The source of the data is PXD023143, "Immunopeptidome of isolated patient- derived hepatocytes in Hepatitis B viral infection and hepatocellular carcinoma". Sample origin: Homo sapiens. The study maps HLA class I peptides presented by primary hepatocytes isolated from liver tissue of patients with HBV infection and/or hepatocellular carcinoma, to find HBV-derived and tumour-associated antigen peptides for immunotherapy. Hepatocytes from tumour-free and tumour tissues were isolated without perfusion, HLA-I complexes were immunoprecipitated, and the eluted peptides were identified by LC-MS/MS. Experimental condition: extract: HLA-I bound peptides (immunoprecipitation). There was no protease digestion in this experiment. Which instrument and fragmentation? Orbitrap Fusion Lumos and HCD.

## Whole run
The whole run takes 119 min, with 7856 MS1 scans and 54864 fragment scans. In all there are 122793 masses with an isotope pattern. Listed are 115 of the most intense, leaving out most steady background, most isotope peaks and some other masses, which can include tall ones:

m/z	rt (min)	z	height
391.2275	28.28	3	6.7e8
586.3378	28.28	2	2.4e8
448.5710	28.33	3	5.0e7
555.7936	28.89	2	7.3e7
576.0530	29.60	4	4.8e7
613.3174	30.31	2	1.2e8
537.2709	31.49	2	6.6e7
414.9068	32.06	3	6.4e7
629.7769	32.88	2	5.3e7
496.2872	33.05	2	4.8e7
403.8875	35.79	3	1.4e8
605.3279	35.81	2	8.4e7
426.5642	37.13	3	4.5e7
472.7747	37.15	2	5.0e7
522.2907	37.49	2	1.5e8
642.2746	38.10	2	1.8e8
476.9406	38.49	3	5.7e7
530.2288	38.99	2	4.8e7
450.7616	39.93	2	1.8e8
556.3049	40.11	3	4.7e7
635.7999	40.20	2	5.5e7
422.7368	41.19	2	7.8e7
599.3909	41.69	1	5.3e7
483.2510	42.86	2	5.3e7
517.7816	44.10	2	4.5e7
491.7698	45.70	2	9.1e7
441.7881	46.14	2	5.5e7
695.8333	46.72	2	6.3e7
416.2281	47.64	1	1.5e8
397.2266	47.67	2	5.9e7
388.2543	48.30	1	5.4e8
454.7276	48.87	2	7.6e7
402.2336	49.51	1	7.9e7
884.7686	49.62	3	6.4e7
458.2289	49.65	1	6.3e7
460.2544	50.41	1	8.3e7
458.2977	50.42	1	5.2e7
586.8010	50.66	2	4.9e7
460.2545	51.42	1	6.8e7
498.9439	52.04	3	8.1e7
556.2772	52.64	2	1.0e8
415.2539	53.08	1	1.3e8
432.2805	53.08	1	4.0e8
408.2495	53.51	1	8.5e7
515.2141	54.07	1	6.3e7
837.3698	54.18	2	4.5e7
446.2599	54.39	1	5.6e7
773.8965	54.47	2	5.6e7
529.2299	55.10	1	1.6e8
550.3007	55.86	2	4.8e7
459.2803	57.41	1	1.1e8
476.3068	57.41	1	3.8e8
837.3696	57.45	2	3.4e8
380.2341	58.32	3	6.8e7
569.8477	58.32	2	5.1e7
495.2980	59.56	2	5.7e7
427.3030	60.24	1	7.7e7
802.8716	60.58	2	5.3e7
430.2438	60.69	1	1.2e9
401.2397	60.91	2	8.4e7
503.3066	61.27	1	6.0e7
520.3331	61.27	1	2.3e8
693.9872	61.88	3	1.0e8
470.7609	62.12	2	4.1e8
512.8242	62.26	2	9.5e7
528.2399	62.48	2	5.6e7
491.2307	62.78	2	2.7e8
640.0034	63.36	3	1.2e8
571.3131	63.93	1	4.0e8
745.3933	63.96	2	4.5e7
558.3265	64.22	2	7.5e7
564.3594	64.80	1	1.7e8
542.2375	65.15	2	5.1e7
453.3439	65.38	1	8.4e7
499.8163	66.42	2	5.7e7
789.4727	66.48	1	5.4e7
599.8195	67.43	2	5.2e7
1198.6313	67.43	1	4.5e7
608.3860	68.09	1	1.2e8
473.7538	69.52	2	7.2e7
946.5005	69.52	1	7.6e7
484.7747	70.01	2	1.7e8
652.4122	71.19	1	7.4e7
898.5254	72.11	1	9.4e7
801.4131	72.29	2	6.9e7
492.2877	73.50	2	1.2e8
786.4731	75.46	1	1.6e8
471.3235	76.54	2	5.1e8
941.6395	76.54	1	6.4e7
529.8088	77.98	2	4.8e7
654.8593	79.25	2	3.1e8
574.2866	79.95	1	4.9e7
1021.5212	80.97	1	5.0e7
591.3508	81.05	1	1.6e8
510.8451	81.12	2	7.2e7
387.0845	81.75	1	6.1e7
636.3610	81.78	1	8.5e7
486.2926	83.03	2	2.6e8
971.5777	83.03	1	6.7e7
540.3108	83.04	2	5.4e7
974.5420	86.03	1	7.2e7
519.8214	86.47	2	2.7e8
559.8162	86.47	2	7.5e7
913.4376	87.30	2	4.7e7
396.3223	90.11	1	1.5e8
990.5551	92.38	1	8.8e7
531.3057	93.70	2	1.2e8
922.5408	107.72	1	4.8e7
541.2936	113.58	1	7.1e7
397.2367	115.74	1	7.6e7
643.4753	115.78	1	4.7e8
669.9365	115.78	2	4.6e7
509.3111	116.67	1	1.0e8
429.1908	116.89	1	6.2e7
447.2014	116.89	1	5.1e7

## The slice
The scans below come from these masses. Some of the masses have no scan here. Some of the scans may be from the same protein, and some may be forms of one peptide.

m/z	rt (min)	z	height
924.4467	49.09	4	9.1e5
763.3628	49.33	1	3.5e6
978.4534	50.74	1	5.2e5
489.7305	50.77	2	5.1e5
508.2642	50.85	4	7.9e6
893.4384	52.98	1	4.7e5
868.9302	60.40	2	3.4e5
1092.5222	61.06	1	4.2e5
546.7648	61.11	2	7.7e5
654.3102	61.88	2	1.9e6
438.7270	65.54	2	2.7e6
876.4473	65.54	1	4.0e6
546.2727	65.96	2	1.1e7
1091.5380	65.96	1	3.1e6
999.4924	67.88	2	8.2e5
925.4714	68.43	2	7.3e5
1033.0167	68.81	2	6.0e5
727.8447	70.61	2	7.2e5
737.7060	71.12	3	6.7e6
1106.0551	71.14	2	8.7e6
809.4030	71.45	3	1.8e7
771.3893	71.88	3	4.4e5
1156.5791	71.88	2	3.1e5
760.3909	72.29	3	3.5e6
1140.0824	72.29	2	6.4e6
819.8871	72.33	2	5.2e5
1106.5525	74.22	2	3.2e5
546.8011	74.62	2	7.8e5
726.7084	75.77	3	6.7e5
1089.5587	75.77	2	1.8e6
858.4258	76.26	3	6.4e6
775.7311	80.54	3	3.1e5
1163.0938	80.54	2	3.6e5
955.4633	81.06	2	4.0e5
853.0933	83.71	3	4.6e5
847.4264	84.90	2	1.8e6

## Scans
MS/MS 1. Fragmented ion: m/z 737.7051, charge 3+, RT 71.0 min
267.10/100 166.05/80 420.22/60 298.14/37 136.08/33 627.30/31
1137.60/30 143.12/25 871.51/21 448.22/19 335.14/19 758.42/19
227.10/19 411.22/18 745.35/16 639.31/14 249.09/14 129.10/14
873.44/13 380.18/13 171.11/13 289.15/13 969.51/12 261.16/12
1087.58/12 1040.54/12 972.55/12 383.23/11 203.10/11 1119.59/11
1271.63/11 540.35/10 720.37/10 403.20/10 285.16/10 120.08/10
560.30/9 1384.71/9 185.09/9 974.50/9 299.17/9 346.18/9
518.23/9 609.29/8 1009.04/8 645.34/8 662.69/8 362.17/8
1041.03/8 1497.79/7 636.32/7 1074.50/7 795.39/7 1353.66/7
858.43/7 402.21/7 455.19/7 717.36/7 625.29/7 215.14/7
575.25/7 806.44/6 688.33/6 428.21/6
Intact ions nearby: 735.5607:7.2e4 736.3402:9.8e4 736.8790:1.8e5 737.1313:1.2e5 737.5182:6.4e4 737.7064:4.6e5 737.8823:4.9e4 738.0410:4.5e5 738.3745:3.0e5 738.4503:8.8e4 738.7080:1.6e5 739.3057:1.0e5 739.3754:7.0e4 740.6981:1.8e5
Assignments: 267.10 = y2 | 166.05 = y1 | 420.22 = a5 | 298.14 = internal-PEA | 136.08 = imm Y | 627.30 = internal-PEAITD | 1137.60 = y10 | 143.12 = a2 | 448.22 = b5 | 227.10 = internal-PE | 411.22 = internal-PEAI | 745.35 = b8 | 249.09 = y2-H2O | 873.44 = y16-H2O++ | 380.18 = y3 | 171.11 = b2 | 969.51 = y8 | 1040.54 = y9 | 203.10 = y2-CH4SO | 1119.59 = y10-H2O | 285.16 = b4 | 560.30 = y10-H2O++ | 299.17 = internal-GQI | 645.34 = internal-PAYKGQ | 362.17 = y3-H2O | 1074.50 = b11 | 1353.66 = y12 | 858.43 = b9 | 717.36 = a8 | 215.14 = internal-IT | 806.44 = y7
Peptide matches:
- GLGGYPEAITDPAYKGQILTM[Oxidation], probability 99%

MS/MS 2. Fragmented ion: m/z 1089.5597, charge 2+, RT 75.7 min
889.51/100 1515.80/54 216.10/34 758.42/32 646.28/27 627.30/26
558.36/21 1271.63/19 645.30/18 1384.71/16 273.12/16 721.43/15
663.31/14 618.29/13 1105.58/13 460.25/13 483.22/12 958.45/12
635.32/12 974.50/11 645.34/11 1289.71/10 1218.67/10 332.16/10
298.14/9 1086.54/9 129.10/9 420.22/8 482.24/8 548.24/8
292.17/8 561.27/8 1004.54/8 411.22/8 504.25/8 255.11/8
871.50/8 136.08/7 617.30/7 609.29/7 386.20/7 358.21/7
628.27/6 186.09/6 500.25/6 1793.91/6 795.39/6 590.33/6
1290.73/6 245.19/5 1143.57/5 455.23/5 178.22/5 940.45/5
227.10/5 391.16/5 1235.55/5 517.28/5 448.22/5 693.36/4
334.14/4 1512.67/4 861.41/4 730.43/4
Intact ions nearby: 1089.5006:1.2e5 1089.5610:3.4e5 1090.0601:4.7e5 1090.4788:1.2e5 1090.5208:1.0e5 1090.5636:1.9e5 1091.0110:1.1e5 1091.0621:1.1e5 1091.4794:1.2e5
Assignments: 889.51 = y8 | 1515.80 = y14 | 216.10 = b2 | 646.28 = b7-NH3 | 627.30 = internal-PEAITD | 558.36 = y5 | 645.30 = b7-H2O | 273.12 = b3 | 721.43 = y6 | 663.31 = b7 | 1105.58 = y10 | 460.25 = internal-PAYK | 483.22 = b6-NH3 | 635.32 = a7 | 1289.71 = y12 | 1218.67 = y11 | 332.16 = internal-PAY | 298.14 = internal-PEA | 420.22 = internal-AYKG | 482.24 = b6-H2O | 292.17 = internal-YK | 1004.54 = y9 | 411.22 = internal-PEAI | 255.11 = b3-H2O | 136.08 = imm Y | 386.20 = b4 | 358.21 = a4 | 186.09 = internal-GQ | 500.25 = b6 | 245.19 = y2 | 227.10 = internal-PE | 517.28 = internal-PAYKG
Peptide matches:
- NTGLGGYPEAITDPAYKGQIL, probability 99%

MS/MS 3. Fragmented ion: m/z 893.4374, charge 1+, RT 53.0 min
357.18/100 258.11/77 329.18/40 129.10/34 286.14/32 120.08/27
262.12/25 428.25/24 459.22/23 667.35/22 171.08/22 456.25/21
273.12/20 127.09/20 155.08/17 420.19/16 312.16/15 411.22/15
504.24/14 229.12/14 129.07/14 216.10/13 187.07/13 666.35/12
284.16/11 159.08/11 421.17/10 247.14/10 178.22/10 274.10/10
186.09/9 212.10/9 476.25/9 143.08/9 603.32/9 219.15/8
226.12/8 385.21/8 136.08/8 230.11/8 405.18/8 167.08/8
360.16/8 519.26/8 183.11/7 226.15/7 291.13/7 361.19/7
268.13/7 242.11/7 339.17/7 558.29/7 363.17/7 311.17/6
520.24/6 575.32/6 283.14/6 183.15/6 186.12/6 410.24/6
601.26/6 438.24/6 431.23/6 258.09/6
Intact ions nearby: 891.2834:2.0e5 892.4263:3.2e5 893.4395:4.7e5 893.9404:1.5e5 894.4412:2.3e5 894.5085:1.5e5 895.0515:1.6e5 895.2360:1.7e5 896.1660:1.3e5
Assignments: 357.18 = b4 | 258.11 = b3 | 329.18 = a4 | 286.14 = internal-GEV | 120.08 = imm F | 428.25 = a5 | 456.25 = b5 | 273.12 = y3-H2O | 420.19 = y4-H2O | 129.07 = b2 | 159.08 = y2-H2O | 421.17 = y4-NH3 | 603.32 = b6 | 385.21 = internal-GEVV | 230.11 = a3 | 519.26 = y5-H2O | 291.13 = y3 | 361.19 = internal-VFN | 268.13 = internal-GEV-H2O | 339.17 = b4-H2O | 363.17 = internal-FNT | 520.24 = y5-NH3 | 575.32 = a6 | 438.24 = b5-H2O
Peptide matches:
- AGEVVFNTG, probability 90%

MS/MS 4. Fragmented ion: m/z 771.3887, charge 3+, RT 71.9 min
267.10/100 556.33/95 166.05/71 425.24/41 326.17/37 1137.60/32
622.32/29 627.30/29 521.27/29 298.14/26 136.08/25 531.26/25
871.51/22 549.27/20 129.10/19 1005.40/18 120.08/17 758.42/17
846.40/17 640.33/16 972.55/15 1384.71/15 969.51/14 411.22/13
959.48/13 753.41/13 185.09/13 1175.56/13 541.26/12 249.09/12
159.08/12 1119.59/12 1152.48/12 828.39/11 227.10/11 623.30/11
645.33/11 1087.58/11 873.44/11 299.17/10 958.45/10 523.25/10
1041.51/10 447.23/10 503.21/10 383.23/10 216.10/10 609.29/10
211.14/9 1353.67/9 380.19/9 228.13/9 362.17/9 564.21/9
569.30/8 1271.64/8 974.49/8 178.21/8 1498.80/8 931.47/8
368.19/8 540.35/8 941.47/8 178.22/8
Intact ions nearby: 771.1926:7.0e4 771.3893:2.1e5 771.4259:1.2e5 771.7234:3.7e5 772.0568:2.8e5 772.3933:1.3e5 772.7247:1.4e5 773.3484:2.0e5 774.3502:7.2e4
Against scan 1, the neutral mass is about 101.05 Da heavier. Recurring here: scan 1's y1, y2, y3, y8, y10 and y12. Shifted by that mass: scan 1's b5 to 549.27 (b6 here), b8 to 846.40 (b9 here), b9 to 959.48 (b10 here), b11 to 1175.56 (b12 here).
Assignments: 267.10 = y2 | 166.05 = y1 | 1137.60 = y10 | 627.30 = internal-PEAITD | 521.27 = a6 | 298.14 = internal-PEA | 136.08 = imm Y | 531.26 = b6-H2O | 549.27 = b6 | 846.40 = b9 | 969.51 = y8 | 411.22 = internal-PEAI | 959.48 = b10 | 1175.56 = b12 | 249.09 = y2-H2O | 159.08 = b2 | 1119.59 = y10-H2O | 828.39 = b9-H2O | 645.33 = internal-PAYKGQ | 873.44 = y16-H2O++ | 299.17 = internal-GQI | 1353.67 = y12 | 380.19 = y3 | 228.13 = internal-GLG | 362.17 = y3-H2O | 569.30 = y10++ | 368.19 = b5-H2O | 941.47 = b10-H2O
Peptide matches:
- TGLGGYPEAITDPAYKGQILTM[Oxidation], probability 90%

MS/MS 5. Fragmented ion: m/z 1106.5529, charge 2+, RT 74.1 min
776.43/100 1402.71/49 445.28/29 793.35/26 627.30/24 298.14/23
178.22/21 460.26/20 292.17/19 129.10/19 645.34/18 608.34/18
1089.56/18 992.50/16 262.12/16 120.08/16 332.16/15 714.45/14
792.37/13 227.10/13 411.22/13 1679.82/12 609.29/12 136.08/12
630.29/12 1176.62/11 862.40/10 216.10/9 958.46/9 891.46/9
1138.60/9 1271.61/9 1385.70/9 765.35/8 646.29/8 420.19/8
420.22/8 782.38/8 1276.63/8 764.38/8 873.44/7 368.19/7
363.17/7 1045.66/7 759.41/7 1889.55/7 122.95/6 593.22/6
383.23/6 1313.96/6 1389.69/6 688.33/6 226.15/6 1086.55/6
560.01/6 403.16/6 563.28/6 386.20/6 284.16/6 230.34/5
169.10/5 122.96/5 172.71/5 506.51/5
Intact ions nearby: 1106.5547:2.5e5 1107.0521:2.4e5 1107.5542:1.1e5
Assignments: 776.43 = y7 | 1402.71 = y13 | 445.28 = y4 | 793.35 = b8-NH3 | 627.30 = internal-PEAITD | 298.14 = internal-PEA | 460.26 = internal-PAYK | 292.17 = internal-YK | 645.34 = internal-PAYKGQ | 608.34 = y5 | 992.50 = y9 | 262.12 = b2 | 120.08 = imm F | 332.16 = internal-PAY | 792.37 = b8-H2O | 227.10 = internal-PE | 411.22 = internal-PEAI | 1679.82 = y16 | 136.08 = imm Y | 630.29 = b7-NH3 | 1176.62 = y11 | 216.10 = internal-NT | 891.46 = y8 | 1385.70 = y13-NH3 | 420.19 = b4 | 420.22 = internal-AYKG | 873.44 = y8-H2O | 363.17 = b3 | 759.41 = y7-NH3 | 403.16 = b4-NH3 | 386.20 = internal-NTGL | 169.10 = internal-PA
Peptide matches:
- FNTGLGGYPEAITDPAYKGQI, probability 99%

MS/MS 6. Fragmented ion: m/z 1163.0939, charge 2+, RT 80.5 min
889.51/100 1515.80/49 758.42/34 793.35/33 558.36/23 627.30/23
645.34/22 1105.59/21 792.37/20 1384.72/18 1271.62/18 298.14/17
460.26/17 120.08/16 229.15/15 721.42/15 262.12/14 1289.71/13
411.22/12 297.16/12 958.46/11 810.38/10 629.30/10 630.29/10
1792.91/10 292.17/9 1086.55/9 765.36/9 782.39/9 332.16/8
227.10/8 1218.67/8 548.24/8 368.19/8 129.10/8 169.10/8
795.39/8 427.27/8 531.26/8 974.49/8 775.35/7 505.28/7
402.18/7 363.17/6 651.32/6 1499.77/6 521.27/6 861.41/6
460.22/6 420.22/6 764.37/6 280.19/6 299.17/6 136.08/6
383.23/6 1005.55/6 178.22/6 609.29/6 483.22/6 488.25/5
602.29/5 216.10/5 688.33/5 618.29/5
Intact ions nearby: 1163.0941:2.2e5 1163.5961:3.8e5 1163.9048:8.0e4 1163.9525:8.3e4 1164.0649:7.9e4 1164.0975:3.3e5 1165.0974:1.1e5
Relative to scan 5, this peptide measures about 113.08 Da heavier. Shared peaks include that scan's b2 and b3. Shifted by that mass: scan 5's y4 to 558.36 (y5 here), y5 to 721.42 (y6 here), y7 to 889.51 (y8 here), y9 to 1105.59 (y10 here), y11 to 1289.71 (y12 here).
Assignments: 889.51 = y8 | 1515.80 = y14 | 793.35 = b8-NH3 | 558.36 = y5 | 627.30 = internal-PEAITD | 645.34 = internal-PAYKGQ | 1105.59 = y10 | 792.37 = b8-H2O | 298.14 = internal-PEA | 460.26 = internal-PAYK | 120.08 = imm F | 721.42 = y6 | 262.12 = b2 | 1289.71 = y12 | 411.22 = internal-PEAI | 810.38 = b8 | 629.30 = b7-H2O | 630.29 = b7-NH3 | 1792.91 = y17 | 292.17 = internal-YK | 782.39 = a8 | 332.16 = internal-PAY | 227.10 = internal-PE | 1218.67 = y11 | 169.10 = internal-PA | 427.27 = internal-KGQI | 402.18 = b4-H2O | 363.17 = b3 | 420.22 = internal-AYKG | 299.17 = internal-GQI | 136.08 = imm Y | 216.10 = internal-NT
Peptide matches:
- FNTGLGGYPEAITDPAYKGQIL, probability 90%

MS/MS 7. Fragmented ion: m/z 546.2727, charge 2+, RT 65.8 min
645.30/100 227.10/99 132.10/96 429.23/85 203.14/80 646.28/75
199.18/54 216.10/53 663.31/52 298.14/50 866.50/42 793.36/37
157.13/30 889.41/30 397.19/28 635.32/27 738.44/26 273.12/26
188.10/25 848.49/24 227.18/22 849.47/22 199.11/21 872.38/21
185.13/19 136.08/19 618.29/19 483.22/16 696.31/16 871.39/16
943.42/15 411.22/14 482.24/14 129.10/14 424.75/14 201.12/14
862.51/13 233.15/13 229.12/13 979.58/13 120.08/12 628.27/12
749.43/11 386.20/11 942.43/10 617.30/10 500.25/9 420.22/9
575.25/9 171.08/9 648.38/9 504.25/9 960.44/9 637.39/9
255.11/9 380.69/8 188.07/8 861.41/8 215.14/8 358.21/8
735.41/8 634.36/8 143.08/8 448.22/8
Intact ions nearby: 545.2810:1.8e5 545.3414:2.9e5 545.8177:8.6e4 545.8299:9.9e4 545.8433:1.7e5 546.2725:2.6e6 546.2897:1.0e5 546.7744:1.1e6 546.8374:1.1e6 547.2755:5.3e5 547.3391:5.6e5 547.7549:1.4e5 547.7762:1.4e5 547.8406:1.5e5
Relative to scan 2, this peptide measures about 1086.57 Da lighter. Shared peaks include scan 2's b2, b3, b4, b6 and b7. Moved by the same mass: that scan's y12 to 203.14 (y2 here), y14 to 429.23 (y4 here).
Assignments: 645.30 = b7-H2O | 227.10 = internal-PE | 132.10 = y1 | 429.23 = y4 | 203.14 = y2 | 646.28 = b7-NH3 | 216.10 = b2 | 663.31 = b7 | 298.14 = internal-PEA | 889.41 = b9 | 635.32 = a7 | 273.12 = b3 | 188.10 = a2 | 199.11 = internal-PE-CO | 872.38 = b9-NH3 | 185.13 = y2-H2O | 136.08 = imm Y | 483.22 = b6-NH3 | 871.39 = b9-H2O | 943.42 = b10-NH3 | 411.22 = y4-H2O | 482.24 = b6-H2O | 386.20 = b4 | 942.43 = b10-H2O | 500.25 = b6 | 960.44 = b10 | 255.11 = b3-H2O | 861.41 = a9 | 358.21 = a4
Peptide matches:
- NTGLGGYPEAI, probability 99%

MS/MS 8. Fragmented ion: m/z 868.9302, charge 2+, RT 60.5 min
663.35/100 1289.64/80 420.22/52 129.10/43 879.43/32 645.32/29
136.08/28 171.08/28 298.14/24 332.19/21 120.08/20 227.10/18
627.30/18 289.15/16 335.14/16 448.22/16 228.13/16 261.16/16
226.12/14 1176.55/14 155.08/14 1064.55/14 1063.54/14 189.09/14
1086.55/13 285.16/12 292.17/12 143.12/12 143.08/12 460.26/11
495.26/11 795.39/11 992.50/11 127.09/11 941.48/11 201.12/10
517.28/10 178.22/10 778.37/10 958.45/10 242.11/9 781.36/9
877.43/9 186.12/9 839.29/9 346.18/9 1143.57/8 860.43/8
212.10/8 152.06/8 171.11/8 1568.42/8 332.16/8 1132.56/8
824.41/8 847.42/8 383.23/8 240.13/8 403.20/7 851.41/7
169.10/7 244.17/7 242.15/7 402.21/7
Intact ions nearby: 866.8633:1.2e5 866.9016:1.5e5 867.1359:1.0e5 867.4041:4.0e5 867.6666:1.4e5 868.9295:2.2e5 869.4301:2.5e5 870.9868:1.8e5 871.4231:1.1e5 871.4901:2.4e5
Against scan 1, the neutral mass is about 474.25 Da lighter. Shared peaks include that scan's b2, b4 and b5. Moved by the same mass: that scan's y7 to 332.19 (y3 here), y8 to 495.26 (y4 here), y10 to 663.35 (y6 here), y12 to 879.43 (y8 here).
Assignments: 663.35 = y6 | 1289.64 = y12 | 420.22 = a5 | 879.43 = y8 | 645.32 = y12++ | 136.08 = imm Y | 298.14 = internal-PEA | 332.19 = y3 | 227.10 = internal-PE | 448.22 = b5 | 228.13 = b3 | 1064.55 = y10 isotope | 1063.54 = y10 | 285.16 = b4 | 292.17 = internal-YK | 143.12 = a2 | 460.26 = internal-PAYK | 495.26 = y4 | 992.50 = y9 | 941.48 = b10-H2O | 517.28 = internal-PAYKG | 778.37 = y7 | 186.12 = internal-KG | 171.11 = b2 | 332.16 = internal-PAY | 169.10 = internal-PA
Peptide matches:
- GLGGYPEAITDPAYKGQ, probability 99%

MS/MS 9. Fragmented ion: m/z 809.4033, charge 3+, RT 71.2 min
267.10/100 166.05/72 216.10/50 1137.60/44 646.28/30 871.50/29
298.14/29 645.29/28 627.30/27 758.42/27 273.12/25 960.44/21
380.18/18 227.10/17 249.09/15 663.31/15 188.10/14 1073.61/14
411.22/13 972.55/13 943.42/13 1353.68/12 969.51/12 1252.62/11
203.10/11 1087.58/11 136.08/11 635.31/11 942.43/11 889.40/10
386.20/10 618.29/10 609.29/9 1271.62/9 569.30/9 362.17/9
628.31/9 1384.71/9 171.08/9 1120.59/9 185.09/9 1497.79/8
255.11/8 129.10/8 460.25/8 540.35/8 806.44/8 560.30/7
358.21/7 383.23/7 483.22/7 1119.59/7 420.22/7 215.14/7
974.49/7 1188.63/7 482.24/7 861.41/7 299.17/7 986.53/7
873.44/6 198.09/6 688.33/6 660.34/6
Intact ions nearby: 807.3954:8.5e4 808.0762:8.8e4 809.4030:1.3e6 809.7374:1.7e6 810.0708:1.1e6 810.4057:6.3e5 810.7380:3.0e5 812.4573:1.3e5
Against scan 4, the neutral mass is about 114.04 Da heavier. The peaks in common include that scan's y1, y2, y3, y8, y10, y10++ and y12. Moved by the same mass: that scan's b2 to 273.12 (b3 here), b6 to 663.31 (b7 here), b9 to 960.44 (b10 here).
Assignments: 267.10 = y2 | 166.05 = y1 | 216.10 = b2 | 1137.60 = y10 | 646.28 = b7-NH3 | 298.14 = internal-PEA | 627.30 = internal-PEAITD | 273.12 = b3 | 960.44 = b10 | 380.18 = y3 | 227.10 = internal-PE | 249.09 = y2-H2O | 663.31 = b7 | 188.10 = a2 | 411.22 = internal-PEAI | 943.42 = b10-NH3 | 1353.68 = y12 | 969.51 = y8 | 1252.62 = y11 | 203.10 = y2-CH4SO | 136.08 = imm Y | 635.31 = a7 | 942.43 = b10-H2O | 889.40 = b9 | 386.20 = b4 | 569.30 = y10++ | 362.17 = y3-H2O | 1120.59 = y10-H2O isotope | 255.11 = b3-H2O | 460.25 = internal-PAYK | 806.44 = y7 | 560.30 = y10-H2O++ | 358.21 = a4 | 483.22 = b6-NH3 | 1119.59 = y10-H2O | 420.22 = internal-AYKG | 215.14 = internal-IT | 1188.63 = y11-CH4SO | 482.24 = b6-H2O | 861.41 = a9 | 299.17 = internal-GQI | 873.44 = y16-H2O++ | 198.09 = b2-H2O | 660.34 = y6-H2O
Peptide matches:
- NTGLGGYPEAITDPAYKGQILTM[Oxidation], probability 99%

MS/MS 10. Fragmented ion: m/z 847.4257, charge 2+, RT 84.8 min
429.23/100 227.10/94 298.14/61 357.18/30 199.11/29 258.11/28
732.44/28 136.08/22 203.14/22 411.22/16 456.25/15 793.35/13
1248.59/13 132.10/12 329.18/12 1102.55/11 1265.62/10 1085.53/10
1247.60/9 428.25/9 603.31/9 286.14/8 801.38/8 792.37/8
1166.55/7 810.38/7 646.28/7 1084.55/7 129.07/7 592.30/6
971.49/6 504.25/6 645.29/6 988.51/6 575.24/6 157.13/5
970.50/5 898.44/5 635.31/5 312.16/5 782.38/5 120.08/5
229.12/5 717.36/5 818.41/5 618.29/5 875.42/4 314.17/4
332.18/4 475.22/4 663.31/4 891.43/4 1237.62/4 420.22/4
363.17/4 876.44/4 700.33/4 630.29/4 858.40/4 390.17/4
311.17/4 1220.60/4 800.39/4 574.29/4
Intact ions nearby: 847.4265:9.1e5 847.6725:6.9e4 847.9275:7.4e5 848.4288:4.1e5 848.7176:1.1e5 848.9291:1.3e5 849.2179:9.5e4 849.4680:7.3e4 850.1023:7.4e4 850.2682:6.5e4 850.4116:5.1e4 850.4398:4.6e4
Relative to scan 7, this peptide measures about 602.31 Da heavier. Recurring here: scan 7's y1, y2 and y4. Moved by the same mass: scan 7's b2 to 818.41 (b8 here), b3 to 875.42 (b9 here), b4 to 988.51 (b10 here), b6 to 1102.55 (b12 here), b7 to 1265.62 (b13 here).
Assignments: 429.23 = y4 | 227.10 = internal-PE | 298.14 = internal-PEA | 357.18 = b4 | 199.11 = internal-PE-CO | 258.11 = b3 | 136.08 = imm Y | 203.14 = y2 | 411.22 = y4-H2O | 456.25 = b5 | 1248.59 = b13-NH3 | 132.10 = y1 | 329.18 = a4 | 1102.55 = b12 | 1265.62 = b13 | 1085.53 = b12-NH3 | 1247.60 = b13-H2O | 428.25 = a5 | 603.31 = b6 | 286.14 = internal-GEV | 801.38 = b8-NH3 | 1084.55 = b12-H2O | 129.07 = b2 | 592.30 = y5 | 971.49 = b10-NH3 | 988.51 = b10 | 970.50 = b10-H2O | 120.08 = imm F | 229.12 = internal-EV | 717.36 = b7 | 818.41 = b8 | 875.42 = b9 | 314.17 = y3-H2O | 332.18 = y3 | 1237.62 = a13 | 363.17 = internal-FNT | 700.33 = b7-NH3 | 858.40 = b9-NH3 | 390.17 = internal-YPE | 1220.60 = y12-H2O | 800.39 = b8-H2O | 574.29 = y5-H2O
Peptide matches:
- AGEVVFNTGLGGYPEAI, probability 99%

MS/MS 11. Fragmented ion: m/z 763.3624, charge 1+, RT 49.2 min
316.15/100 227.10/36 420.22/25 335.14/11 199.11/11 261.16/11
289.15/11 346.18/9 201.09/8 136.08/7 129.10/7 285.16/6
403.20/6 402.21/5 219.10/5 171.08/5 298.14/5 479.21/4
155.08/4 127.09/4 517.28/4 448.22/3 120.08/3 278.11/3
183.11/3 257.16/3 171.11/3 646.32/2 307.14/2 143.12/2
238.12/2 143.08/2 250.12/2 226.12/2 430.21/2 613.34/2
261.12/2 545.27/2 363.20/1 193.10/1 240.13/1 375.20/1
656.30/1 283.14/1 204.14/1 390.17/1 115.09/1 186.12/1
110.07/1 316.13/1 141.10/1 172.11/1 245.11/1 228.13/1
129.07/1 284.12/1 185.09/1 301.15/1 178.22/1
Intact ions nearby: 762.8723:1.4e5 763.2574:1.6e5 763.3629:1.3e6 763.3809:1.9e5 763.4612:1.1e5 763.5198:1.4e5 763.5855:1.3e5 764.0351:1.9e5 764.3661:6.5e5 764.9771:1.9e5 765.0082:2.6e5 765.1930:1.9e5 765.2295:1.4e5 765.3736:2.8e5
Relative to scan 8, this peptide measures about 973.49 Da lighter. Shared peaks include that scan's b2, b3, b4 and b5. Shifted by that mass: that scan's y12 to 316.15 (y3 here).
Assignments: 316.15 = y3 | 420.22 = a5 | 201.09 = y2-H2O | 136.08 = imm Y | 285.16 = b4 | 219.10 = y2 | 298.14 = y3-H2O | 479.21 = y4 | 517.28 = a6 | 448.22 = b5 | 278.11 = internal-GGY | 257.16 = a4 | 171.11 = b2 | 143.12 = a2 | 430.21 = b5-H2O | 545.27 = b6 | 656.30 = b7-H2O | 390.17 = internal-YPE | 228.13 = b3
Peptide matches:
- GLGGYPEA, probability 99%

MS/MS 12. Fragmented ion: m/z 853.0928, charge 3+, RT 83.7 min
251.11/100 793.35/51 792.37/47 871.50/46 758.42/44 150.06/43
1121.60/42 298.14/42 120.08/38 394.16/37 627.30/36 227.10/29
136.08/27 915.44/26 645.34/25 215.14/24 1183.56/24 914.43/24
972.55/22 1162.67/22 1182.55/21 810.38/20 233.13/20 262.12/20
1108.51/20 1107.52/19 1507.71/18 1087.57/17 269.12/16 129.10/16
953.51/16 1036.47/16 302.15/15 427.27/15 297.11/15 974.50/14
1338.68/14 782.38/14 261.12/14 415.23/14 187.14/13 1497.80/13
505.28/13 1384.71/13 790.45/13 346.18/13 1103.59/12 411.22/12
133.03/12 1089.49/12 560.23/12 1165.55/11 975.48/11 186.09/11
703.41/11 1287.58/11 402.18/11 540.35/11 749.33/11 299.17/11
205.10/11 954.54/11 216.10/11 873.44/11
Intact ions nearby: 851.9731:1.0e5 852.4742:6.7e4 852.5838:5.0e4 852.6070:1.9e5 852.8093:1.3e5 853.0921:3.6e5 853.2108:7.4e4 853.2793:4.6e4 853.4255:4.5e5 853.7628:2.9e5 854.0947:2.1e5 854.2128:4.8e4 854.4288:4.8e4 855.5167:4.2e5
Compared with scan 6, the neutral mass is about 232.08 Da heavier. The peaks in common include that scan's b2 and b8. Shifted by that mass: that scan's y5 to 790.45 (y7 here), y6 to 953.51 (y8 here), y8 to 1121.60 (y10 here).
Assignments: 251.11 = y2 | 793.35 = b8-NH3 | 792.37 = b8-H2O | 150.06 = y1 | 1121.60 = y10 | 298.14 = internal-PEA | 120.08 = imm F | 627.30 = internal-PEAITD | 136.08 = imm Y | 645.34 = internal-PAYKGQ | 810.38 = b8 | 262.12 = b2 | 1108.51 = b11 isotope | 1107.52 = b11 | 953.51 = y8 | 1036.47 = b10 | 427.27 = internal-KGQI | 782.38 = a8 | 790.45 = y7 | 346.18 = y3-H2O | 1103.59 = y10-H2O | 411.22 = internal-PEAI | 1089.49 = b11-H2O | 975.48 = y18-H2O++ | 402.18 = b4-H2O | 299.17 = internal-GQI
Peptide matches:
- FNTGLGGYPEAITDPAYKGQILTM, probability 90%

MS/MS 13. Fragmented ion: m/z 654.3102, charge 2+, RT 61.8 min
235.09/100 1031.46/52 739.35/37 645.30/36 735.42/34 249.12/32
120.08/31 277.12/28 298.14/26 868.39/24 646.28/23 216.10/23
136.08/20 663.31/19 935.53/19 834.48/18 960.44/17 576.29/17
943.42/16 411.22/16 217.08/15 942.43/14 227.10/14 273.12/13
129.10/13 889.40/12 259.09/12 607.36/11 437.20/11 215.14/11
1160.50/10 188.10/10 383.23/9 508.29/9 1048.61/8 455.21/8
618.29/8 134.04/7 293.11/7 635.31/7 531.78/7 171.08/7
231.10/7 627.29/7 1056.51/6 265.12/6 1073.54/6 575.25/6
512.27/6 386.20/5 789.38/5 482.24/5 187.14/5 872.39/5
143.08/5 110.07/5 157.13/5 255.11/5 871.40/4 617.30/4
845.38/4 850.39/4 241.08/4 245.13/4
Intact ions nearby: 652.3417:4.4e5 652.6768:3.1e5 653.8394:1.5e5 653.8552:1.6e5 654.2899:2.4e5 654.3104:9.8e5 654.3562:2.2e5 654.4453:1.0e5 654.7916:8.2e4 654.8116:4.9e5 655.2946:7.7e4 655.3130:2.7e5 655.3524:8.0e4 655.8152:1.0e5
Compared with scan 7, this peptide measures about 216.08 Da heavier. Recurring here: that scan's b2, b3, b4, b7, b9 and b10. Moved by the same mass: scan 7's y4 to 645.30 (y6 here).
Assignments: 235.09 = y2 | 645.30 = y6 | 298.14 = internal-PEA | 646.28 = b7-NH3 | 216.10 = b2 | 136.08 = imm Y | 663.31 = b7 | 960.44 = b10 | 943.42 = b10-NH3 | 411.22 = internal-PEAI | 217.08 = y2-H2O | 942.43 = b10-H2O | 227.10 = internal-PE | 273.12 = b3 | 889.40 = b9 | 215.14 = internal-IT | 188.10 = a2 | 134.04 = y1 | 635.31 = a7 | 1056.51 = b11-NH3 | 1073.54 = b11 | 512.27 = internal-PEAIT | 386.20 = b4 | 482.24 = b6-H2O | 187.14 = internal-IT-CO | 872.39 = b9-NH3 | 255.11 = b3-H2O | 871.40 = b9-H2O
Peptide matches:
- NTGLGGYPEAITD, probability 99%
Probable co-eluting peptide: FEYEYSQRW/2 at m/z 654.29, with 277.12 = b2 | 576.29 = y4 | 739.35 = y5 | 868.39 = y6 | 1031.46 = y7 | 1160.50 = y8

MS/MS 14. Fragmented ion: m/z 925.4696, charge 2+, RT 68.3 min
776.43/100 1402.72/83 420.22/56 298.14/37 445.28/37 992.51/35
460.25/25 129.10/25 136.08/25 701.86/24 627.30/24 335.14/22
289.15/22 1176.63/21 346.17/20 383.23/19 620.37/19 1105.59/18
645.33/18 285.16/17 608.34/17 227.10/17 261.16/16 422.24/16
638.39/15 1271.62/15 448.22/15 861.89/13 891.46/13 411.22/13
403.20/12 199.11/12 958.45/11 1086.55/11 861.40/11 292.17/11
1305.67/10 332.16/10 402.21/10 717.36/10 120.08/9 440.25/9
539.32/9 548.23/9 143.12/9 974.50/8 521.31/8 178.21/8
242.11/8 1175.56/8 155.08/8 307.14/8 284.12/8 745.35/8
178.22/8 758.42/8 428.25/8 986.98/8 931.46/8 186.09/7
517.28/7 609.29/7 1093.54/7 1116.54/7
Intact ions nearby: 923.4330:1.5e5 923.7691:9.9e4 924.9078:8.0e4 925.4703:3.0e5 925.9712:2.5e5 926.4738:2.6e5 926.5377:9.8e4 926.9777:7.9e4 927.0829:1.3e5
Relative to scan 8, this peptide measures about 113.08 Da heavier. Shared peaks include that scan's b4 and b5. Shifted by that mass: that scan's y3 to 445.28 (y4 here), y4 to 608.34 (y5 here), y6 to 776.43 (y7 here), y7 to 891.46 (y8 here), y8 to 992.51 (y9 here).
Assignments: 776.43 = y7 | 1402.72 = y13 | 420.22 = a5 | 298.14 = internal-PEA | 445.28 = y4 | 992.51 = y9 | 460.25 = internal-PAYK | 136.08 = imm Y | 701.86 = y13++ | 627.30 = internal-PEAITD | 1176.63 = y11 | 1105.59 = y10 | 645.33 = internal-PAYKGQ | 285.16 = b4 | 608.34 = y5 | 227.10 = internal-PE | 448.22 = b5 | 891.46 = y8 | 411.22 = internal-PEAI | 199.11 = internal-PE-CO | 292.17 = internal-YK | 1305.67 = y12 | 332.16 = internal-PAY | 717.36 = a8 | 143.12 = a2 | 974.50 = y9-H2O | 284.12 = internal-DPA | 745.35 = b8 | 428.25 = y4-NH3 | 186.09 = internal-GQ | 517.28 = internal-PAYKG
Peptide matches:
- GLGGYPEAITDPAYKGQI, probability 99%

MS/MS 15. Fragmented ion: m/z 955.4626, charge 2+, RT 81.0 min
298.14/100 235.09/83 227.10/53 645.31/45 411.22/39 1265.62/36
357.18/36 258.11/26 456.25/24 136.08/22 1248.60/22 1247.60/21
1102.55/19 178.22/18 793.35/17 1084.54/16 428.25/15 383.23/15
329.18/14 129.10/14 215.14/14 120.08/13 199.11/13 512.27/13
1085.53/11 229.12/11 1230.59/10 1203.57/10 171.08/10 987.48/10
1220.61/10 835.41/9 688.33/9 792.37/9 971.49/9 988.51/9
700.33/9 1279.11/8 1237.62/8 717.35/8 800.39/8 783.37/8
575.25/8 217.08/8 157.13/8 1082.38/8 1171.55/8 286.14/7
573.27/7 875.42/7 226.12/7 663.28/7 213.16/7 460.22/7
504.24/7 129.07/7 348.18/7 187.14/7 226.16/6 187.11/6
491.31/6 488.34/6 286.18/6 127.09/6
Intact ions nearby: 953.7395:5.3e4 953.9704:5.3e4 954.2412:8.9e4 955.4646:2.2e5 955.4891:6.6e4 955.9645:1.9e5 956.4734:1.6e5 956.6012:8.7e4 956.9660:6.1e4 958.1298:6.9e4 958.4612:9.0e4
Relative to scan 10, the neutral mass is about 216.07 Da heavier. Shared peaks include that scan's b2, b3, b4, b5, b7, b10, b12 and b13. Moved by the same mass: that scan's y1 to 348.18 (y3 here), y4 to 645.31 (y6 here).
Assignments: 298.14 = internal-PEA | 235.09 = y2 | 227.10 = internal-PE | 645.31 = y6 | 411.22 = internal-PEAI | 1265.62 = b13 | 357.18 = b4 | 258.11 = b3 | 456.25 = b5 | 136.08 = imm Y | 1248.60 = b13-NH3 | 1247.60 = b13-H2O | 1102.55 = b12 | 1084.54 = b12-H2O | 428.25 = a5 | 329.18 = a4 | 215.14 = internal-IT | 120.08 = imm F | 199.11 = internal-PE-CO | 512.27 = internal-PEAIT | 1085.53 = b12-NH3 | 229.12 = internal-EV | 971.49 = b10-NH3 | 988.51 = b10 | 700.33 = b7-NH3 | 1237.62 = a13 | 717.35 = b7 | 800.39 = b8-H2O | 217.08 = y2-H2O | 286.14 = internal-GEV | 129.07 = b2 | 348.18 = y3 | 187.14 = internal-IT-CO | 286.18 = internal-AIT
Peptide matches:
- AGEVVFNTGLGGYPEAITD, probability 99%

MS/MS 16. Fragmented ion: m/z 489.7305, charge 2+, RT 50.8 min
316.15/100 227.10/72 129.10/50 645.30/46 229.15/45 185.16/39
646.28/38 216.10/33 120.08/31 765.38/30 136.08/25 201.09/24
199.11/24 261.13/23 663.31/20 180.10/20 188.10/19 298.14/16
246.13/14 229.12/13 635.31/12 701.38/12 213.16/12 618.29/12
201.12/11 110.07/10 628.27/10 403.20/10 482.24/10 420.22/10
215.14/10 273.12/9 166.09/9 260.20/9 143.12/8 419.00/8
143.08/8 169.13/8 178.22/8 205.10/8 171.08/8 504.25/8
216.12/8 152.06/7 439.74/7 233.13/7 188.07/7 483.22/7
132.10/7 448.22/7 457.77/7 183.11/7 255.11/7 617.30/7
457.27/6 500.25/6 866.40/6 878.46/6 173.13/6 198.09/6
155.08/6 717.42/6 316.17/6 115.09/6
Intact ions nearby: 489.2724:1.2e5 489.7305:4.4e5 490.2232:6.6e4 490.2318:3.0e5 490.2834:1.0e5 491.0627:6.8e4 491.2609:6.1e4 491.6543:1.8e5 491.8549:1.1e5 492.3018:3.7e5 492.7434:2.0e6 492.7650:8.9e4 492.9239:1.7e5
Relative to scan 7, the neutral mass is about 113.08 Da lighter. The peaks in common include that scan's b2, b3, b6 and b7. Moved by the same mass: that scan's y4 to 316.15 (y3 here).
Assignments: 316.15 = y3 | 645.30 = b7-H2O | 646.28 = b7-NH3 | 216.10 = b2 | 136.08 = imm Y | 201.09 = y2-H2O | 663.31 = b7 | 188.10 = a2 | 298.14 = y3-H2O | 635.31 = a7 | 482.24 = b6-H2O | 273.12 = b3 | 483.22 = b6-NH3 | 255.11 = b3-H2O | 500.25 = b6 | 198.09 = b2-H2O
Peptide matches:
- NTGLGGYPEA, probability 85%
- none of these, probability 15%

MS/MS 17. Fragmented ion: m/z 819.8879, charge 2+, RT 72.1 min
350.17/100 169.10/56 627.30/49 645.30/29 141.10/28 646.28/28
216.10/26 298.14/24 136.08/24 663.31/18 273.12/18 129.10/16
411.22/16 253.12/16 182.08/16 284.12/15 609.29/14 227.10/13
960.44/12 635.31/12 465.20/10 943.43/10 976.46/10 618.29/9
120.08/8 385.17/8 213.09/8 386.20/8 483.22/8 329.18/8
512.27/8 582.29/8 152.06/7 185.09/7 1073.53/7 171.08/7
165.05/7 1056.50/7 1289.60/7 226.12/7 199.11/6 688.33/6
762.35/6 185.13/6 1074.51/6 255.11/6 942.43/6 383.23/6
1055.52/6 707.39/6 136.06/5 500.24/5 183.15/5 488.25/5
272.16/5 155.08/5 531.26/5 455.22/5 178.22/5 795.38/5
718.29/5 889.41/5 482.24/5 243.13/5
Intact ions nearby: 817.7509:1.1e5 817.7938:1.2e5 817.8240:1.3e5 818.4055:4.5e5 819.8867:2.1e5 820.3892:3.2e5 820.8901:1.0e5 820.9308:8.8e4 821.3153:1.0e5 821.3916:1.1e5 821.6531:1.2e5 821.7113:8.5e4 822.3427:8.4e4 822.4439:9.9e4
Compared with scan 13, the neutral mass is about 331.16 Da heavier. Recurring here: scan 13's b2, b3, b4, b7, b9, b10 and b11. Shifted by that mass: scan 13's y1 to 465.20 (y4 here), y6 to 976.46 (y9 here).
Assignments: 350.17 = y3 | 169.10 = internal-PA | 627.30 = internal-PEAITD | 645.30 = b7-H2O | 141.10 = internal-PA-CO | 646.28 = b7-NH3 | 216.10 = b2 | 298.14 = internal-PEA | 136.08 = imm Y | 663.31 = b7 | 273.12 = b3 | 411.22 = internal-PEAI | 253.12 = y2 | 182.08 = y1 | 284.12 = internal-DPA | 227.10 = internal-PE | 960.44 = b10 | 635.31 = a7 | 465.20 = y4 | 976.46 = y9 | 385.17 = internal-TDPA | 213.09 = internal-DP | 386.20 = b4 | 483.22 = b6-NH3 | 329.18 = internal-TGLG | 512.27 = internal-PEAIT | 185.09 = internal-DP-CO | 1073.53 = b11 | 1056.50 = b11-NH3 | 1289.60 = b13 | 199.11 = internal-PE-CO | 185.13 = internal-AI | 255.11 = b3-H2O | 942.43 = b10-H2O | 1055.52 = b11-H2O | 500.24 = b6 | 272.16 = internal-TGL | 889.41 = b9 | 482.24 = b6-H2O
Peptide matches:
- NTGLGGYPEAITDPAY, probability 99%

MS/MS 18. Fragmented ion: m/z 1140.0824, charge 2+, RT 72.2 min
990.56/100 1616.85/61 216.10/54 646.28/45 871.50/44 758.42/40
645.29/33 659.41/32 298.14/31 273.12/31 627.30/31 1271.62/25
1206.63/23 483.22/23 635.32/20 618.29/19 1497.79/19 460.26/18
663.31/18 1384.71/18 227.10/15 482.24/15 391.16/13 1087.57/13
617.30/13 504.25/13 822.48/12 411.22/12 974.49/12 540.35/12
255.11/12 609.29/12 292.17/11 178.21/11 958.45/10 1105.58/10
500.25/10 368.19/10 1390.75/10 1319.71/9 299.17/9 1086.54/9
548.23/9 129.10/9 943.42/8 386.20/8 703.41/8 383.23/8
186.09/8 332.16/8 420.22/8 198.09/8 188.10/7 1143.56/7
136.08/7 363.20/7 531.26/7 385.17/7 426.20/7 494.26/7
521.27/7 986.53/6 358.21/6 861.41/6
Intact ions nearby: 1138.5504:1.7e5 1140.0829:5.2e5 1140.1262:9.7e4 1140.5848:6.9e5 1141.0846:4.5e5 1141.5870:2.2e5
Against scan 2, the neutral mass is about 101.05 Da heavier. The peaks in common include that scan's b2, b3, b4, b6 and b7. Moved by the same mass: scan 2's y5 to 659.41 (y6 here), y6 to 822.48 (y7 here), y8 to 990.56 (y9 here), y9 to 1105.58 (y10 here), y10 to 1206.63 (y11 here).
Assignments: 990.56 = y9 | 1616.85 = y15 | 216.10 = b2 | 646.28 = b7-NH3 | 659.41 = y6 | 298.14 = internal-PEA | 273.12 = b3 | 627.30 = internal-PEAITD | 1206.63 = y11 | 483.22 = b6-NH3 | 635.32 = a7 | 460.26 = internal-PAYK | 663.31 = b7 | 227.10 = internal-PE | 482.24 = b6-H2O | 1087.57 = y10-H2O | 822.48 = y7 | 411.22 = internal-PEAI | 255.11 = b3-H2O | 292.17 = internal-YK | 1105.58 = y10 | 500.25 = b6 | 368.19 = b4-H2O | 1390.75 = y13 | 1319.71 = y12 | 299.17 = internal-GQI | 943.42 = b10-NH3 | 386.20 = b4 | 186.09 = internal-GQ | 332.16 = internal-PAY | 420.22 = internal-AYKG | 198.09 = b2-H2O | 188.10 = a2 | 136.08 = imm Y | 363.20 = internal-AYK | 385.17 = internal-TDPA | 426.20 = b5-NH3 | 358.21 = a4
Peptide matches:
- NTGLGGYPEAITDPAYKGQILT, probability 99%

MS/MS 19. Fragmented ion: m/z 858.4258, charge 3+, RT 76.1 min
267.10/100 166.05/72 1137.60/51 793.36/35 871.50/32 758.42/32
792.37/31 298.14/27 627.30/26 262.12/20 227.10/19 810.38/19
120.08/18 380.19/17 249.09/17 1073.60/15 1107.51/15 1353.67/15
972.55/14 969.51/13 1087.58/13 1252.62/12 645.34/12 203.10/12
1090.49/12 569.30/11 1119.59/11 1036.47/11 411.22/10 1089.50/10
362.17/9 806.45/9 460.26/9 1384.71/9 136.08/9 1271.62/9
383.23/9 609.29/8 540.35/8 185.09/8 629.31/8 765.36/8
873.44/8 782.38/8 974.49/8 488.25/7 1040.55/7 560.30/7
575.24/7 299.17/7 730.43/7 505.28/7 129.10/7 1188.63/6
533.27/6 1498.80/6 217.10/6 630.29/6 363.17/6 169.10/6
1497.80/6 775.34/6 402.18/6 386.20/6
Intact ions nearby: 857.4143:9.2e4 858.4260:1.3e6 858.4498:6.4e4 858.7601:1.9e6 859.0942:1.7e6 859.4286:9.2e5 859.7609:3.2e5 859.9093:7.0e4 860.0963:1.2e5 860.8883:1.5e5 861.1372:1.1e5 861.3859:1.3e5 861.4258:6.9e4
Compared with scan 12, this peptide measures about 16.00 Da heavier. Recurring here: that scan's b2, b8, b10 and b11. Moved by the same mass: scan 12's y1 to 166.05, y2 to 267.10, y7 to 806.45, y8 to 969.51, y10 to 1137.60.
Assignments: 267.10 = y2 | 166.05 = y1 | 1137.60 = y10 | 793.36 = b8-NH3 | 792.37 = b8-H2O | 298.14 = internal-PEA | 627.30 = internal-PEAITD | 262.12 = b2 | 227.10 = internal-PE | 810.38 = b8 | 120.08 = imm F | 380.19 = y3 | 249.09 = y2-H2O | 1073.60 = y10-CH4SO | 1107.51 = b11 | 1353.67 = y12 | 969.51 = y8 | 1252.62 = y11 | 203.10 = y2-CH4SO | 1090.49 = b11-NH3 | 569.30 = y10++ | 1119.59 = y10-H2O | 1036.47 = b10 | 411.22 = internal-PEAI | 1089.50 = b11-H2O | 362.17 = y3-H2O | 806.45 = y7 | 460.26 = internal-PAYK | 136.08 = imm Y | 629.31 = b7-H2O | 873.44 = y16-H2O++ | 782.38 = a8 | 1040.55 = y9 | 560.30 = y10-H2O++ | 299.17 = internal-GQI | 505.28 = a5 | 1188.63 = y11-CH4SO | 533.27 = b5 | 630.29 = b7-NH3 | 363.17 = b3 | 169.10 = internal-PA | 402.18 = b4-H2O | 386.20 = internal-NTGL
Peptide matches:
- FNTGLGGYPEAITDPAYKGQILTM[Oxidation], probability 99%

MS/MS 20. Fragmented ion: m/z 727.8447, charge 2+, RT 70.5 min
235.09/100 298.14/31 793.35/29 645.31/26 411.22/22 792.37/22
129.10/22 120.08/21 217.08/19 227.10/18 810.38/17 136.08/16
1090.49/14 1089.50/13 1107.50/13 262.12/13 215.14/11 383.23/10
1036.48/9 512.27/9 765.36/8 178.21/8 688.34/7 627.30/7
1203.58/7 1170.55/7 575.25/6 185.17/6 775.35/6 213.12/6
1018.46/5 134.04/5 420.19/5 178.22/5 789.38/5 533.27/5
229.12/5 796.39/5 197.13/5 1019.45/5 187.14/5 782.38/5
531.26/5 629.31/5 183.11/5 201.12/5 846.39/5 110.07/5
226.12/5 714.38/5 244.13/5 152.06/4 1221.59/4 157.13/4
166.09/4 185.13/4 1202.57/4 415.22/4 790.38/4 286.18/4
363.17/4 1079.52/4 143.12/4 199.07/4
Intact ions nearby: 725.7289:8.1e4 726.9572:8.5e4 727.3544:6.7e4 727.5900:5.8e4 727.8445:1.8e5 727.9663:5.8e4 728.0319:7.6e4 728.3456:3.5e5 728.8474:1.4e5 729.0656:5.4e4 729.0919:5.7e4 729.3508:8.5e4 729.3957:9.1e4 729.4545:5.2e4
Compared with scan 13, this peptide measures about 147.07 Da heavier. The peaks in common include that scan's y1, y2 and y6. Moved by the same mass: that scan's b2 to 363.17 (b3 here), b3 to 420.19 (b4 here), b4 to 533.27 (b5 here), b7 to 810.38 (b8 here), b9 to 1036.48 (b10 here).
Assignments: 235.09 = y2 | 298.14 = internal-PEA | 793.35 = b8-NH3 | 645.31 = y6 | 411.22 = internal-PEAI | 792.37 = b8-H2O | 120.08 = imm F | 217.08 = y2-H2O | 227.10 = internal-PE | 810.38 = b8 | 136.08 = imm Y | 1090.49 = b11-NH3 | 1089.50 = b11-H2O | 1107.50 = b11 | 262.12 = b2 | 215.14 = internal-IT | 1036.48 = b10 | 512.27 = internal-PEAIT | 627.30 = y6-H2O | 1203.58 = b12-NH3 | 1018.46 = b10-H2O | 134.04 = y1 | 420.19 = b4 | 533.27 = b5 | 197.13 = internal-IT-H2O | 1019.45 = b10-NH3 | 187.14 = internal-IT-CO | 782.38 = a8 | 629.31 = b7-H2O | 157.13 = internal-AI-CO | 185.13 = internal-AI | 1202.57 = b12-H2O | 415.22 = internal-EAIT | 790.38 = y7-H2O | 286.18 = internal-AIT | 363.17 = b3 | 1079.52 = a11
Peptide matches:
- FNTGLGGYPEAITD, probability 99%

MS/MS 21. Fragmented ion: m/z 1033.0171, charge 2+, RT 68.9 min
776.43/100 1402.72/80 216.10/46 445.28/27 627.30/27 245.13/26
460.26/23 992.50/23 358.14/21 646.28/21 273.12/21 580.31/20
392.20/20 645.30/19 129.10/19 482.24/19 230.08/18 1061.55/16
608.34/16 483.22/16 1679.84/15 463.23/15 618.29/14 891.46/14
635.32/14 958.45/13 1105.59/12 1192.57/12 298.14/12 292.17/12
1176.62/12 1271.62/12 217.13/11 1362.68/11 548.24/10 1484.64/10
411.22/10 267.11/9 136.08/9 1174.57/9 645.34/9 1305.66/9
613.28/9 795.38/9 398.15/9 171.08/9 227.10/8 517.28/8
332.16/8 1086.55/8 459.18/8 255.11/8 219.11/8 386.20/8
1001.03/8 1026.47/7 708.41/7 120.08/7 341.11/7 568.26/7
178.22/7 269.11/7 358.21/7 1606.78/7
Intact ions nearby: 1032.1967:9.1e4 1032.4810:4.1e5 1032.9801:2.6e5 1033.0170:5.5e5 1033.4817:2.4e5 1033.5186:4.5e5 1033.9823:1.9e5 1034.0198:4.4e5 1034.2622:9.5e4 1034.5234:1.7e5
Relative to scan 2, the neutral mass is about 113.09 Da lighter. Recurring here: that scan's b2, b3 and b4. Shifted by that mass: that scan's y5 to 445.28 (y4 here), y6 to 608.34 (y5 here), y8 to 776.43 (y7 here), y9 to 891.46 (y8 here), y10 to 992.50 (y9 here).
Assignments: 776.43 = y7 | 1402.72 = y13 | 216.10 = b2 | 445.28 = y4 | 627.30 = internal-PEAITD | 245.13 = a3 | 460.26 = internal-PAYK | 992.50 = y9 | 646.28 = b7-NH3 | 273.12 = b3 | 645.30 = b7-H2O | 482.24 = b6-H2O | 608.34 = y5 | 483.22 = b6-NH3 | 1679.84 = y16 | 891.46 = y8 | 1105.59 = y10 | 298.14 = internal-PEA | 292.17 = internal-YK | 1176.62 = y11 | 411.22 = internal-PEAI | 136.08 = imm Y | 1174.57 = b12 | 1305.66 = y12 | 227.10 = internal-PE | 517.28 = internal-PAYKG | 332.16 = internal-PAY | 255.11 = b3-H2O | 386.20 = b4 | 358.21 = a4
Peptide matches:
- NTGLGGYPEAITDPAYKGQI, probability 99%

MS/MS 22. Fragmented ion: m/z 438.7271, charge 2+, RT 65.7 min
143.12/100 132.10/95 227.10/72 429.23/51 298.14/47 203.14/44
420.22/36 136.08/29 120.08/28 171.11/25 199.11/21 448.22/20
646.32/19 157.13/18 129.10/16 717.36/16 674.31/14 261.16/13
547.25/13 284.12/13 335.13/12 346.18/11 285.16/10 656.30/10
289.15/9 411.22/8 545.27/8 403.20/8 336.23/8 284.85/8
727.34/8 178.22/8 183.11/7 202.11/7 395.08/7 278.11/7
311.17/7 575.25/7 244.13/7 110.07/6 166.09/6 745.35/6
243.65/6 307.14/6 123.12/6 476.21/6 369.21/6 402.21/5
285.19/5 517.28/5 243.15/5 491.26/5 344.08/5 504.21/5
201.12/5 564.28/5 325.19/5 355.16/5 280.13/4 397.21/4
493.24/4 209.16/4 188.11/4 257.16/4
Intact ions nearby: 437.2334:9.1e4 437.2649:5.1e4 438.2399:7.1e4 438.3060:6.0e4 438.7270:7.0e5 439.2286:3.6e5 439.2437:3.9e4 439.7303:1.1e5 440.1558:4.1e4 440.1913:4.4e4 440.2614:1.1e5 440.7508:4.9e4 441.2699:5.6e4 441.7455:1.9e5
Against scan 11, the neutral mass is about 113.08 Da heavier. Shared peaks include scan 11's b2, b4, b5 and b6. Shifted by that mass: that scan's y3 to 429.23 (y4 here).
Assignments: 143.12 = a2 | 132.10 = y1 | 227.10 = internal-PE | 429.23 = y4 | 298.14 = internal-PEA | 203.14 = y2 | 420.22 = a5 | 136.08 = imm Y | 171.11 = b2 | 199.11 = internal-PE-CO | 448.22 = b5 | 646.32 = a7 | 717.36 = a8 | 674.31 = b7 | 285.16 = b4 | 656.30 = b7-H2O | 411.22 = y4-H2O | 545.27 = b6 | 727.34 = b8-H2O | 278.11 = internal-GGY | 745.35 = b8 | 517.28 = a6 | 280.13 = internal-PEA-H2O | 257.16 = a4
Peptide matches:
- GLGGYPEAI, probability 99%

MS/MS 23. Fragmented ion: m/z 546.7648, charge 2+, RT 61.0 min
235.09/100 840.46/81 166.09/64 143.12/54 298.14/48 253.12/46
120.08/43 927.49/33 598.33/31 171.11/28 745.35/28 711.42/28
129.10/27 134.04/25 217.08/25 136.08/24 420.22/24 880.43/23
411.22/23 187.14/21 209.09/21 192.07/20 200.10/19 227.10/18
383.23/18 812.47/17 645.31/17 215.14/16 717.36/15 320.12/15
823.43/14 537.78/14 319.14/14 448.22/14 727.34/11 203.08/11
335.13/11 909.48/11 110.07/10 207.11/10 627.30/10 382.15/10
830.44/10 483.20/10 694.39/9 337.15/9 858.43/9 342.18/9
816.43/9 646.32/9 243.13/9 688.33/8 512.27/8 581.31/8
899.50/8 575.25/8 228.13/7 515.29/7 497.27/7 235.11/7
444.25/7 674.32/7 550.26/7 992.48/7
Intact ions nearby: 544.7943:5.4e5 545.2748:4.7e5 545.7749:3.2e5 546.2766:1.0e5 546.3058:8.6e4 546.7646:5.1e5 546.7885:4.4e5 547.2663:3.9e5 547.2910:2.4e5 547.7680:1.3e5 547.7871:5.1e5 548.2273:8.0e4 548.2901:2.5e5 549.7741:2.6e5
Compared with scan 13, this peptide measures about 215.09 Da lighter. The peaks in common include that scan's y1, y2 and y6. Moved by the same mass: that scan's b4 to 171.11 (b2 here), b7 to 448.22 (b5 here), b9 to 674.32 (b7 here), b10 to 745.35 (b8 here), b11 to 858.43 (b9 here).
Assignments: 235.09 = y2 | 143.12 = a2 | 298.14 = internal-PEA | 171.11 = b2 | 745.35 = b8 | 134.04 = y1 | 217.08 = y2-H2O | 136.08 = imm Y | 420.22 = a5 | 411.22 = internal-PEAI | 645.31 = y6 | 717.36 = a8 | 448.22 = b5 | 727.34 = b8-H2O | 627.30 = y6-H2O | 830.44 = a9 | 858.43 = b9 | 646.32 = a7 | 512.27 = internal-PEAIT | 228.13 = b3 | 674.32 = b7
Peptide matches:
- GLGGYPEAITD, probability 99%
Probable co-eluting peptide: QARIEIESF/2 at m/z 546.79, with 166.09 = y1 | 200.10 = b2 | 253.12 = y2 | 598.33 = b5 | 711.42 = b6 | 840.46 = b7 | 927.49 = b8

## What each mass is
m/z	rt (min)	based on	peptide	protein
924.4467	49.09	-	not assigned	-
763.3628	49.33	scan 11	GLGGYPEA	CPS1
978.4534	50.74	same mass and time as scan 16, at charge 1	NTGLGGYPEA	CPS1
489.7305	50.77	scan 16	NTGLGGYPEA	CPS1
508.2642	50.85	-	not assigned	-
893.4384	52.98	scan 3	AGEVVFNTG	CPS1
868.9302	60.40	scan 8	GLGGYPEAITDPAYKGQ	CPS1
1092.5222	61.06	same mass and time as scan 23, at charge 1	GLGGYPEAITD	CPS1
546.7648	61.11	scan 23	GLGGYPEAITD	CPS1
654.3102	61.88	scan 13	NTGLGGYPEAITD	CPS1
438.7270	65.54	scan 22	GLGGYPEAI	CPS1
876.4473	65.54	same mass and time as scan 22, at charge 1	GLGGYPEAI	CPS1
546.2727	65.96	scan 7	NTGLGGYPEAI	CPS1
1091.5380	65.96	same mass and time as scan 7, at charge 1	NTGLGGYPEAI	CPS1
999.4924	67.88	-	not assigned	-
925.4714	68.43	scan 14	GLGGYPEAITDPAYKGQI	CPS1
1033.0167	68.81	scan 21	NTGLGGYPEAITDPAYKGQI	CPS1
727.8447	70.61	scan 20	FNTGLGGYPEAITD	CPS1
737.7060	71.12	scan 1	GLGGYPEAITDPAYKGQILTM[Oxidation]	CPS1
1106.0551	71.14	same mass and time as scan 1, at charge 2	GLGGYPEAITDPAYKGQILTM[Oxidation]	CPS1
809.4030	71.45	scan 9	NTGLGGYPEAITDPAYKGQILTM[Oxidation]	CPS1
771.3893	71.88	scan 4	TGLGGYPEAITDPAYKGQILTM[Oxidation]	CPS1
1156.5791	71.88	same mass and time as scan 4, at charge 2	TGLGGYPEAITDPAYKGQILTM[Oxidation]	CPS1
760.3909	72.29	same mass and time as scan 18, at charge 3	NTGLGGYPEAITDPAYKGQILT	CPS1
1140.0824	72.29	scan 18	NTGLGGYPEAITDPAYKGQILT	CPS1
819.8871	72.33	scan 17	NTGLGGYPEAITDPAY	CPS1
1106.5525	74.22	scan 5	FNTGLGGYPEAITDPAYKGQI	CPS1
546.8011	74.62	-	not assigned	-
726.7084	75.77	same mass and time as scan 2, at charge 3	NTGLGGYPEAITDPAYKGQIL	CPS1
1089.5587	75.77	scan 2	NTGLGGYPEAITDPAYKGQIL	CPS1
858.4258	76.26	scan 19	FNTGLGGYPEAITDPAYKGQILTM[Oxidation]	CPS1
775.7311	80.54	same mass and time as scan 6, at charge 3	FNTGLGGYPEAITDPAYKGQIL	CPS1
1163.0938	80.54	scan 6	FNTGLGGYPEAITDPAYKGQIL	CPS1
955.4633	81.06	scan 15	AGEVVFNTGLGGYPEAITD	CPS1
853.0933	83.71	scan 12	FNTGLGGYPEAITDPAYKGQILTM	CPS1
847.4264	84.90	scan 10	AGEVVFNTGLGGYPEAI	CPS1

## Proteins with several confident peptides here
- Scans 1, 2, 3, 4, 5, 6, 7, 8, 9, 10, 11, 12, 13, 14, 15, 16, 17, 18, 19, 20, 21, 22 and 23: 22 peptides of Carbamoyl-phosphate synthase [ammonia], mitochondrial (CPS1, P31327). These scans cover residues 68-96 of its 1500 residues.